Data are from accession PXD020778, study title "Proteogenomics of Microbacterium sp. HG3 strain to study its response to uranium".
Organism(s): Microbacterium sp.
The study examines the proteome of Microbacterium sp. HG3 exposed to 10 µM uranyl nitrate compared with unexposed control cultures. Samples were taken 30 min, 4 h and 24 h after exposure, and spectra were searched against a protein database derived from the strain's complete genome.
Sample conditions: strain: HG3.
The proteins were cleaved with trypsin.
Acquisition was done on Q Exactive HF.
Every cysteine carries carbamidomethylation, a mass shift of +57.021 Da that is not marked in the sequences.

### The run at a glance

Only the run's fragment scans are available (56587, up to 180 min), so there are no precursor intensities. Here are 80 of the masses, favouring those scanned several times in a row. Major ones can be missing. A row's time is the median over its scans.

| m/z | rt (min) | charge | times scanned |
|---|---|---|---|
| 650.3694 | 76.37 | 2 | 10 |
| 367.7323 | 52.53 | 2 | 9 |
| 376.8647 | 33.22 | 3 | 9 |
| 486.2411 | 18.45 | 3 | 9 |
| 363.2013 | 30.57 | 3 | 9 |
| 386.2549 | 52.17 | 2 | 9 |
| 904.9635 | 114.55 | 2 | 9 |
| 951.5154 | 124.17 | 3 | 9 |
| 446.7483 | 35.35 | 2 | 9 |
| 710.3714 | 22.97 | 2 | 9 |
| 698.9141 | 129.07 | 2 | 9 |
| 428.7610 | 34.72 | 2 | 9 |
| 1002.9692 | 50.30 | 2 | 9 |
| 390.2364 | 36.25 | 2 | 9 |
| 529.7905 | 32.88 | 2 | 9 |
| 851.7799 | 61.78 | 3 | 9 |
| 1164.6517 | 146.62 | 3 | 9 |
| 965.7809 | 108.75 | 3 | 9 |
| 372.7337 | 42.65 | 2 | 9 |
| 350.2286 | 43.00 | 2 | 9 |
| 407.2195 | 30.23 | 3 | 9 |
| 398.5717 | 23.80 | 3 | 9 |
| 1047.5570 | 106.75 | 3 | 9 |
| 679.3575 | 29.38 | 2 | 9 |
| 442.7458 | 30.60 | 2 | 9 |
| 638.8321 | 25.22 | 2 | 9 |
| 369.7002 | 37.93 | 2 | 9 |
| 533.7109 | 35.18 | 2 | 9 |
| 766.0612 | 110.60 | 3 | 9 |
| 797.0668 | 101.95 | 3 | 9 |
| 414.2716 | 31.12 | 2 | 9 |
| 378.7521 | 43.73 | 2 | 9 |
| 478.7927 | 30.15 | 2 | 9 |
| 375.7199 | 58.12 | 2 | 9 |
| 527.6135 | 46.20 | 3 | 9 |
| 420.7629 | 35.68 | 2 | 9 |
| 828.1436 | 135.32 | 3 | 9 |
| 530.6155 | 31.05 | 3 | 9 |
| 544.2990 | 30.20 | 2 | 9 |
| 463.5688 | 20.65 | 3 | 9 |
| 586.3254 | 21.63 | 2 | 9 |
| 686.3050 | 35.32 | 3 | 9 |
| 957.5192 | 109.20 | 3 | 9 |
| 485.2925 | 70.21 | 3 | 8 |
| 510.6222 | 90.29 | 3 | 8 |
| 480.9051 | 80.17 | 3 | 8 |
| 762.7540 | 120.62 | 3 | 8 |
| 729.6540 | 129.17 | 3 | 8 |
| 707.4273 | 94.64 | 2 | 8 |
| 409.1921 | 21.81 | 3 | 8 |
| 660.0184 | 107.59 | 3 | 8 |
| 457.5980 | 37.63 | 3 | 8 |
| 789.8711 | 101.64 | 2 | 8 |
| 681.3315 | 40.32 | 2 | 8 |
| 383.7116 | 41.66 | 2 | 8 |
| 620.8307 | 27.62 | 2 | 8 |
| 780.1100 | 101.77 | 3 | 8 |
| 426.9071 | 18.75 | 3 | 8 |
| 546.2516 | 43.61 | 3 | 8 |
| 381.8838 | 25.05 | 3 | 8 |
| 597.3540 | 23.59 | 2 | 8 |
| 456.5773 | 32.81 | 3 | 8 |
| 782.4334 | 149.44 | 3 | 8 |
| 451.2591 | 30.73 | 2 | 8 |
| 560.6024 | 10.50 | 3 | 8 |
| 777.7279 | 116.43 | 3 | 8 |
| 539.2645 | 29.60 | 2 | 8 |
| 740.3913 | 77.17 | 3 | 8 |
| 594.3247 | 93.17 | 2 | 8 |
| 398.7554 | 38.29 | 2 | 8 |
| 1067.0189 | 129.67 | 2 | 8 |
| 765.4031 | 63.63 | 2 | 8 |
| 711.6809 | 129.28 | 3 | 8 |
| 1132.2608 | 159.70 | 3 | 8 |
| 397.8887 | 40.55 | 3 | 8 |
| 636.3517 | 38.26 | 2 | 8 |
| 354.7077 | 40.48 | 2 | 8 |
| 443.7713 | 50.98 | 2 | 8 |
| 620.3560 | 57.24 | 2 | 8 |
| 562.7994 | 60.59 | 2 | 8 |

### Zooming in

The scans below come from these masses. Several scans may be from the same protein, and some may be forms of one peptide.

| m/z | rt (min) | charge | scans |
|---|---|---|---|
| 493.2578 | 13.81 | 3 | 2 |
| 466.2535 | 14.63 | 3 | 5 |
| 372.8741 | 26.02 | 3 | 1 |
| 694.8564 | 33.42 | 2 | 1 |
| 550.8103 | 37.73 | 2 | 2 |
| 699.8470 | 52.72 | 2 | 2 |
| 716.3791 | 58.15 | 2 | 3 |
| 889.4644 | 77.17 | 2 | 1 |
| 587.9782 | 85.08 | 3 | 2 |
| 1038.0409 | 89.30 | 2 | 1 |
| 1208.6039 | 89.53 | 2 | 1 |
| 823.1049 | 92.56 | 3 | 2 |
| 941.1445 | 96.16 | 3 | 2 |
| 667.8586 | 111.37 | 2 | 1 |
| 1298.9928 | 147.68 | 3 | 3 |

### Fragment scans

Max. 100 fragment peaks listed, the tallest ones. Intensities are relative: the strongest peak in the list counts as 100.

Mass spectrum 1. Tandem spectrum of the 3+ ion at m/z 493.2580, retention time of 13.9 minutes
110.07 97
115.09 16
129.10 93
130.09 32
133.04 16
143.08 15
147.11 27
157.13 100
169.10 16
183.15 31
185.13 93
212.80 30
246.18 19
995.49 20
Assignments: 147.11 is y1, 246.18 is y2, 995.49 is y8, 185.13 is b2, 129.10 is y1-H2O, 130.09 is y1-NH3, 157.13 is a2, 115.09 is internal AA-CO, 143.08 is internal AA, 110.07 is Imm-H, 133.04 is Imm-C(cam)
Hits:
#1 IAAAGVCHSDLHVK: 0.90
Protein: Alcohol dehydrogenase catalytic domain-containing protein (F6W70_09440, A0AAD3X5D6, Microbacterium maritypicum)

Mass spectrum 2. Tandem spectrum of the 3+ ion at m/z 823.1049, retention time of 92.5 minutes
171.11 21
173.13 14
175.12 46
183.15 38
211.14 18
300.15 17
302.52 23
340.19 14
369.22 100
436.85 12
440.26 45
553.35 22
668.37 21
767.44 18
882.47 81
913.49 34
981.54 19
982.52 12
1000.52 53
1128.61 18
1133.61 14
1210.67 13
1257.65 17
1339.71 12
Assignments: 175.12 is y1, 369.22 is y3, 440.26 is y4, 553.35 is y5, 668.37 is y6, 767.44 is y7, 882.47 is y8, 981.54 is y9, 1128.61 is y10, 1257.65 is y11, 171.11 is b2, 913.49 is b8, 1000.52 is b9, 1210.67 is b11, 1339.71 is b12, 982.52 is b9-H2O, 183.15 is internal PI-CO, 211.14 is internal PI, 300.15 is internal DLA, 340.19 is internal PIE
Hits:
#1 AVVFRDPQSPIEFVDVDLAPPR: 0.99
Protein: Alcohol dehydrogenase catalytic domain-containing protein (F6W70_09440, A0AAD3X5D6, Microbacterium maritypicum)

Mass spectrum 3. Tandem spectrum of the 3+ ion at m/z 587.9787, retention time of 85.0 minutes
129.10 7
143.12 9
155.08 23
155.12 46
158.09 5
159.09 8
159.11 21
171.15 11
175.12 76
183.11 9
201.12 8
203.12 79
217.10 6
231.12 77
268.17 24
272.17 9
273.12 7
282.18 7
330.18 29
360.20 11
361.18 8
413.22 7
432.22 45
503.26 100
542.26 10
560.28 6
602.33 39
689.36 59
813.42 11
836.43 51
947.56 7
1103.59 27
Assignments: 175.12 is y1, 361.18 is y3, 432.22 is y4, 503.26 is y5, 602.33 is y6, 689.36 is y7, 836.43 is y8, 1103.59 is y11, 231.12 is b2, 330.18 is b3, 813.42 is b8, 158.09 is y1-NH3, 273.12 is y2-NH3, 203.12 is a2, 155.08 is internal PG, 183.11 is internal VT-H2O, 201.12 is internal VT, 268.17 is internal PGL
Hits:
#1 VMVVTEPGLFSVAAADR: 0.99
Protein: ParA family protein (NMQ05_07075, A0ACD4BA50, Microbacterium maritypicum)

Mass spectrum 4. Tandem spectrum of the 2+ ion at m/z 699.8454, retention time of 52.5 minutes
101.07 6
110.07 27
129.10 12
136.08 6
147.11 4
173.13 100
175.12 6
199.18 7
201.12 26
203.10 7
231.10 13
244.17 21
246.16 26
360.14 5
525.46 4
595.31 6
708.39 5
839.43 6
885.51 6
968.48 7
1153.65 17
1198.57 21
Assignments: 147.11 is y1, 244.17 is y2, 595.31 is y5, 708.39 is y6, 839.43 is y7, 968.48 is y8, 1198.57 is y10, 201.12 is b2, 129.10 is y1-H2O, 173.13 is a2, 203.10 is internal TE-CO, 231.10 is internal TE, 360.14 is internal TEE, 136.08 is Imm-Y
Hits:
#1 TVTEEMLSTYPK: 0.99

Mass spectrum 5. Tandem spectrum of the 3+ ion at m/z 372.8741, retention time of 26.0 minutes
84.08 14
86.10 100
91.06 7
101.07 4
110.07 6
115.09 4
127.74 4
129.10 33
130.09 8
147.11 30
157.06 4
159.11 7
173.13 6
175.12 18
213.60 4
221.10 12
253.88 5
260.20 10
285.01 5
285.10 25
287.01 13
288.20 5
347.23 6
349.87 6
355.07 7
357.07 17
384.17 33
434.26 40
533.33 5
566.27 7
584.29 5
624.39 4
Assignments: 147.11 is y1, 260.20 is y2, 347.23 is y3, 434.26 is y4, 533.33 is y5, 285.10 is b2, 384.17 is b3, 584.29 is b5, 129.10 is y1-H2O, 130.09 is y1-NH3, 221.10 is b2-CH4SO, 566.27 is b5-H2O, 84.08 is Imm-K-NH3, 86.10 is Imm-L/I, 110.07 is Imm-H
Hits:
#1 M(+15.99)HVLSVSSLK: 0.99
Protein: ParA family protein (NMQ05_07075, A0ACD4BA50, Microbacterium maritypicum)

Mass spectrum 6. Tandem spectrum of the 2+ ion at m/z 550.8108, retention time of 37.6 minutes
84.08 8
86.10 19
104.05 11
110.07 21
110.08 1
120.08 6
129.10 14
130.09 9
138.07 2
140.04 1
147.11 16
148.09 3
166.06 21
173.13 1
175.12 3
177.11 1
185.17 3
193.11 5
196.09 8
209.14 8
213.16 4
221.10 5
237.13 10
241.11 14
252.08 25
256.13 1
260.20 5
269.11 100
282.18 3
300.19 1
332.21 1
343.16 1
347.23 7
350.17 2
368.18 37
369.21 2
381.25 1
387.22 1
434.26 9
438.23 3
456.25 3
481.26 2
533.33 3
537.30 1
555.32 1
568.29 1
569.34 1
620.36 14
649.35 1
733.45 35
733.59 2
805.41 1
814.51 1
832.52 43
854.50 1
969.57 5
Compared with scan 5, this peptide measures about 15.99 Da lighter. Shared peaks include that scan's y1, y2, y3, y4 and y5. Shifted by that mass: scan 5's b2 to 269.11, b3 to 368.18, b5 to 568.29.
Assignments: 147.11 is y1, 260.20 is y2, 347.23 is y3, 434.26 is y4, 533.33 is y5, 620.36 is y6, 733.45 is y7, 832.52 is y8, 969.57 is y9, 269.11 is b2, 368.18 is b3, 481.26 is b4, 568.29 is b5, 129.10 is y1-H2O, 130.09 is y1-NH3, 814.51 is y8-H2O, 350.17 is b3-H2O, 649.35 is b6-H2O, 241.11 is a2, 185.17 is internal VL-CO, 209.14 is internal HV-CO, 213.16 is internal VL, 237.13 is internal HV, 282.18 is internal VLS-H2O, 300.19 is internal VLS, 84.08 is Imm-K-NH3, 86.10 is Imm-L/I, 104.05 is Imm-M, 110.07 is Imm-H
Hits:
#1 MHVLSVSSLK: 0.99
Protein: ParA family protein (NMQ05_07075, A0ACD4BA50, Microbacterium maritypicum)

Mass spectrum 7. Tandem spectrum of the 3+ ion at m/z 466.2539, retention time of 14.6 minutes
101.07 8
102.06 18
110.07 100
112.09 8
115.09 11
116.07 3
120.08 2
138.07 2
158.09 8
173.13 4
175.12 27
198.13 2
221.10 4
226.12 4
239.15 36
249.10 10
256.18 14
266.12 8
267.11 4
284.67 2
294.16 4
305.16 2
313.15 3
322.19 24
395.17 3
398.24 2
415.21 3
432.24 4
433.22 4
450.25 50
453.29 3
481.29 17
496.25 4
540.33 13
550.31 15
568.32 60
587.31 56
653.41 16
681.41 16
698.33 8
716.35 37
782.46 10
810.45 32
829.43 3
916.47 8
Assignments: 175.12 is y1, 322.19 is y2, 450.25 is y3, 587.31 is y4, 294.16 is y4(2+), 716.35 is y5, 829.43 is y6, 916.47 is y7, 256.18 is b2, 481.29 is b4, 568.32 is b5, 284.67 is b5(2+), 681.41 is b6, 810.45 is b7, 158.09 is y1-NH3, 305.16 is y2-NH3, 432.24 is y3-H2O, 433.22 is y3-NH3, 698.33 is y5-H2O, 239.15 is b2-NH3, 550.31 is b5-H2O, 453.29 is a4, 540.33 is a5, 653.41 is a6, 782.46 is a7, 198.13 is internal PQ-CO, 226.12 is internal PQ, 249.10 is internal EH-H2O, 266.12 is internal HQ, 267.11 is internal EH, 313.15 is internal PQS, 395.17 is internal EHQ, 101.07 is Imm-Q, 102.06 is Imm-E, 110.07 is Imm-H, 112.09 is Imm-R-NH3, 120.08 is Imm-F
Hits:
#1 VRPQSIEHQFR: 0.99
Protein: ParA family protein (NMQ05_07075, A0ACD4BA50, Microbacterium maritypicum)

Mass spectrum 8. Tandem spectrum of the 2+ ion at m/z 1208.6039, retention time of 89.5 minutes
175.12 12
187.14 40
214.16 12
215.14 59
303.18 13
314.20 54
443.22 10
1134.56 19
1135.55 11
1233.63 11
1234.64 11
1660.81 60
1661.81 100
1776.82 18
Assignments: 175.12 is y1, 303.18 is y3, 1134.56 is y11, 1233.63 is y12, 1660.81 is y16, 215.14 is b2, 314.20 is b3, 187.14 is a2, 443.22 is internal VDLD, 1234.64 is y12+i, 1661.81 is y16+i
Hits:
#1 TLVVDLDPQSDVSTGMDIQVAGR: 0.90
Protein: ParA family protein (NMQ05_07075, A0ACD4BA50, Microbacterium maritypicum)

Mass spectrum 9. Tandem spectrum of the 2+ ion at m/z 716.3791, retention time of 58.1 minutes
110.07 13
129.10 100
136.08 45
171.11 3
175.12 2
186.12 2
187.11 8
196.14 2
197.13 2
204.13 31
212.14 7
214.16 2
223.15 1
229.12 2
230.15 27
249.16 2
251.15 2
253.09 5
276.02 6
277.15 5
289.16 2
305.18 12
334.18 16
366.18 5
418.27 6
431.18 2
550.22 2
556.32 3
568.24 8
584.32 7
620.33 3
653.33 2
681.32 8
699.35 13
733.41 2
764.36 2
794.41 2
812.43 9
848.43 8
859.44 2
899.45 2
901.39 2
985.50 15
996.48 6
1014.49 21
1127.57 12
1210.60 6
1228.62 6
Assignments: 204.13 is y2, 305.18 is y3, 418.27 is y4, 620.33 is y6, 733.41 is y7, 848.43 is y8, 985.50 is y9, 171.11 is b2, 334.18 is b3, 584.32 is b5, 699.35 is b6, 812.43 is b7, 899.45 is b8, 1014.49 is b9, 1127.57 is b10, 1228.62 is b11, 186.12 is y2-H2O, 187.11 is y2-NH3, 996.48 is b9-H2O, 1210.60 is b11-H2O, 556.32 is a5, 212.14 is internal TK-H2O, 223.15 is internal LH-CO, 229.12 is internal DI, 230.15 is internal TK, 249.16 is internal YL-CO, 251.15 is internal LH, 253.09 is internal HD, 277.15 is internal YL, 366.18 is internal LHD, 431.18 is internal DISD, 110.07 is Imm-H, 136.08 is Imm-Y
Hits:
#1 IGYLHDISDITKG: 0.99
Protein: Uncharacterized protein (MLI01_10680, A0A4Y4B8G5, Microbacterium maritypicum)

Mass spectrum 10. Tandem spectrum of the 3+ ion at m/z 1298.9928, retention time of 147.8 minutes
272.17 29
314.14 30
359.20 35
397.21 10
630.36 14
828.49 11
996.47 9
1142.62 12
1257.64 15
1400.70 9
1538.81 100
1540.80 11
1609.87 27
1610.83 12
Assignments: 272.17 is y2, 359.20 is y3, 630.36 is y6, 828.49 is y8, 1142.62 is y12, 1257.64 is y13, 1538.81 is y16, 1609.87 is y17, 314.14 is b3, 996.47 is b11, 1400.70 is b14, 1540.80 is y32-H2O(2+)
Hits:
#1 SEPTDPVAGAAYLQGTALDLDSLAPALDGADAVVSALSPR: 0.90

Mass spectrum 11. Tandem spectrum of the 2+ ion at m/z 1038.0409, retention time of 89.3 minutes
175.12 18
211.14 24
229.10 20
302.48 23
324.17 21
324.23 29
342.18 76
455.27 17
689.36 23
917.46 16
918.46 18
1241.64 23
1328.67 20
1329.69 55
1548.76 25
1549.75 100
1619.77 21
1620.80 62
Assignments: 175.12 is y1, 689.36 is y7, 917.46 is y9, 1241.64 is y13, 1328.67 is y14, 1548.76 is y16, 229.10 is b2, 342.18 is b3, 455.27 is b4, 324.17 is b3-H2O, 211.14 is internal PL, 324.23 is internal PLL, 918.46 is y9+i, 1329.69 is y14+i, 1549.75 is y16+i
Hits:
#1 MPLLAGYSGPAVLDESGGAIR with an M+1 precursor: 0.90

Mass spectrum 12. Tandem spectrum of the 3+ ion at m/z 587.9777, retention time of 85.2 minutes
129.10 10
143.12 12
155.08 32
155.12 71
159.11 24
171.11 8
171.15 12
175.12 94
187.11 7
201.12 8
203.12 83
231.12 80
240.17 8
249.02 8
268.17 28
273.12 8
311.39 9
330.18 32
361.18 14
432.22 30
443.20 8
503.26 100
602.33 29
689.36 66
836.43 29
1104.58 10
Same precursor as scan 3 and at about the same time. Shared peaks include scan 3's b3, y1, y3, y4, y5, y6, y7 and y8.
Assignments: 175.12 is y1, 361.18 is y3, 432.22 is y4, 503.26 is y5, 602.33 is y6, 689.36 is y7, 836.43 is y8, 231.12 is b2, 330.18 is b3, 273.12 is y2-NH3, 203.12 is a2, 143.12 is internal GL-CO, 155.08 is internal PG, 159.11 is internal SV-CO, 171.11 is internal GL, 187.11 is internal SV, 201.12 is internal VT, 268.17 is internal PGL
Hits:
#1 VMVVTEPGLFSVAAADR: 0.99
Protein: ParA family protein (NMQ05_07075, A0ACD4BA50, Microbacterium maritypicum)

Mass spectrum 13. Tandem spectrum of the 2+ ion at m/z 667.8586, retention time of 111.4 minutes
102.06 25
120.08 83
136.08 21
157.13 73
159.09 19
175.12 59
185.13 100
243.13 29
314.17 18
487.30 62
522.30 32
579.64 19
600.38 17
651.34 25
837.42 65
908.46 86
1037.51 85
Assignments: 175.12 is y1, 522.30 is y4, 651.34 is y5, 837.42 is y6, 908.46 is y7, 1037.51 is y8, 185.13 is b2, 157.13 is a2, 243.13 is internal LE, 314.17 is internal ALE, 102.06 is Imm-E, 120.08 is Imm-F, 159.09 is Imm-W
Hits:
#1 LALEAWESLFR: 0.99
Protein: MarR family transcriptional regulator (MLI01_29570, A0A4Y4BBD2, Microbacterium maritypicum)

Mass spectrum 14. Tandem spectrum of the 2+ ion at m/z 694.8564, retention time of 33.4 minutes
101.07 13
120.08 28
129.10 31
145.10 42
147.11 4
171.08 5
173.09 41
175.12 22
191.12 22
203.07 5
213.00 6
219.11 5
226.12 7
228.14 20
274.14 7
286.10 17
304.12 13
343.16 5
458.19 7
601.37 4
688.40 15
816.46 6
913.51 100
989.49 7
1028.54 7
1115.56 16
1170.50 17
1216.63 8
Assignments: 175.12 is y1, 601.37 is y5, 688.40 is y6, 816.46 is y7, 913.51 is y8, 1028.54 is y9, 1115.56 is y10, 1216.63 is y11, 173.09 is b2, 274.14 is b3, 343.16 is b4-H2O, 458.19 is b5-H2O, 145.10 is a2, 203.07 is internal SD, 226.12 is internal PQ, 286.10 is internal TSD-H2O, 304.12 is internal TSD, 101.07 is Imm-Q
Hits:
#1 TATSDPQSAELLR: 0.99

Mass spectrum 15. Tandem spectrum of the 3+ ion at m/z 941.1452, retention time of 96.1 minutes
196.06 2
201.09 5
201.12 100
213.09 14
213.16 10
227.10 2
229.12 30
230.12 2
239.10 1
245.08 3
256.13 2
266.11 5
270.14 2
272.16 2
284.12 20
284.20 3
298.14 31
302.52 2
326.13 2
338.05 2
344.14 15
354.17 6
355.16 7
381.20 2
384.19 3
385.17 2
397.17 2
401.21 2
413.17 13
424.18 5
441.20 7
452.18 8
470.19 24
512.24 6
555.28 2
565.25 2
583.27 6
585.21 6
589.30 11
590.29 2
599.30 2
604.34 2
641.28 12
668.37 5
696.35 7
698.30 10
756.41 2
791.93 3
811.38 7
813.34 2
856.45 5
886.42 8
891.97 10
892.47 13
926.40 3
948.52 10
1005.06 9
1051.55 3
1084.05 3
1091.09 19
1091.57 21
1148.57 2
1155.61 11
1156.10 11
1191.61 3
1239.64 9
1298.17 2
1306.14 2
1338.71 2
Assignments: 401.21 is y3, 589.30 is y5, 886.42 is y8, 1155.61 is y10, 756.41 is y14(2+), 791.93 is y15(2+), 856.45 is y16(2+), 891.97 is y17(2+), 948.52 is y18(2+), 1005.06 is y19(2+), 1091.09 is y21(2+), 1239.64 is y24(2+), 229.12 is b2, 344.14 is b3, 441.20 is b4, 512.24 is b5, 641.28 is b6, 698.30 is b7, 813.34 is b8, 926.40 is b9, 384.19 is y3-NH3, 1338.71 is y12-NH3, 326.13 is b3-H2O, 201.12 is a2, 201.09 is internal AE, 213.09 is internal DP, 213.16 is internal VL, 227.10 is internal PE, 284.12 is internal DPA, 298.14 is internal PAE, 355.16 is internal PAEG, 385.17 is internal PAES, 413.17 is internal DPAE, 470.19 is internal PAEGD, 583.27 is internal PAEGDL, 892.47 is y17(2+)+i
Hits:
#1 DIDPAEGDLLAEAGVTVLRPAESTPER: 0.99

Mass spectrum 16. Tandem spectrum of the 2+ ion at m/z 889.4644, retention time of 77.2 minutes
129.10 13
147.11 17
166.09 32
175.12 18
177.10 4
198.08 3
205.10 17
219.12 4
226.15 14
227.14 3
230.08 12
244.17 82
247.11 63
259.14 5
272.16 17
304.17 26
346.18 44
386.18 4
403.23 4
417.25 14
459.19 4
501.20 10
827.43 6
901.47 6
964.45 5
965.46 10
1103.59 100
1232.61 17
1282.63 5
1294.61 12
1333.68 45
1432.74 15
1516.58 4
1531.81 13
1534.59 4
Relative to scan 3, the neutral mass is about 16.00 Da heavier. Shared peaks include scan 3's y1 and y11. Moved by the same mass: that scan's b2 to 247.11, b3 to 346.18.
Assignments: 175.12 is y1, 1103.59 is y11, 1333.68 is y13, 1432.74 is y14, 1531.81 is y15, 247.11 is b2, 346.18 is b3, 219.12 is a2
Hits:
#1 VM(+15.99)VVTEPGLFSVAAADR: 0.90
Protein: ParA family protein (NMQ05_07075, A0ACD4BA50, Microbacterium maritypicum)

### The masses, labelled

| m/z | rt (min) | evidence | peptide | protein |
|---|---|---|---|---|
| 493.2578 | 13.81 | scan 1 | IAAAGVCHSDLHVK | Alcohol dehydrogenase catalytic domain-containing protein (A0AAD3X5D6) |
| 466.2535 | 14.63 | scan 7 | VRPQSIEHQFR | ParA family protein (A0ACD4BA50) |
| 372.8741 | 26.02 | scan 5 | M(+15.99)HVLSVSSLK | ParA family protein (A0ACD4BA50) |
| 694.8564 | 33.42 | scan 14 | TATSDPQSAELLR | - |
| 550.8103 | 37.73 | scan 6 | MHVLSVSSLK | ParA family protein (A0ACD4BA50) |
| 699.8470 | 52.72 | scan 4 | TVTEEMLSTYPK | - |
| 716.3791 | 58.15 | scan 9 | IGYLHDISDITKG | Uncharacterized protein (A0A4Y4B8G5) |
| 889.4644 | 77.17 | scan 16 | VM(+15.99)VVTEPGLFSVAAADR | ParA family protein (A0ACD4BA50) |
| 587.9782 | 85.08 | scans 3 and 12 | VMVVTEPGLFSVAAADR | ParA family protein (A0ACD4BA50) |
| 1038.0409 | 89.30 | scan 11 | MPLLAGYSGPAVLDESGGAIR with an M+1 precursor | - |
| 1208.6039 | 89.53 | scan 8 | TLVVDLDPQSDVSTGMDIQVAGR | ParA family protein (A0ACD4BA50) |
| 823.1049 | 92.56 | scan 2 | AVVFRDPQSPIEFVDVDLAPPR | Alcohol dehydrogenase catalytic domain-containing protein (A0AAD3X5D6) |
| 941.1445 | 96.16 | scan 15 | DIDPAEGDLLAEAGVTVLRPAESTPER | - |
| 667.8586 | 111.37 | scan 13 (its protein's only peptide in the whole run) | LALEAWESLFR | MarR family transcriptional regulator (A0A4Y4BBD2) (rests on one peptide) |
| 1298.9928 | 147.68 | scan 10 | SEPTDPVAGAAYLQGTALDLDSLAPALDGADAVVSALSPR | - |

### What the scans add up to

- Scans 1 and 2: 2 peptides of Alcohol dehydrogenase catalytic domain-containing protein (F6W70_09440, A0AAD3X5D6, Microbacterium maritypicum). These scans cover residues 3-24 and 32-45 of its 365 residues.
- Scans 3, 5, 6, 7, 8, 12 and 16: 4 peptides of ParA family protein (NMQ05_07075, A0ACD4BA50, Microbacterium maritypicum). These scans cover residues 1-10, 33-55, 148-164 and 190-200 of its 270 residues.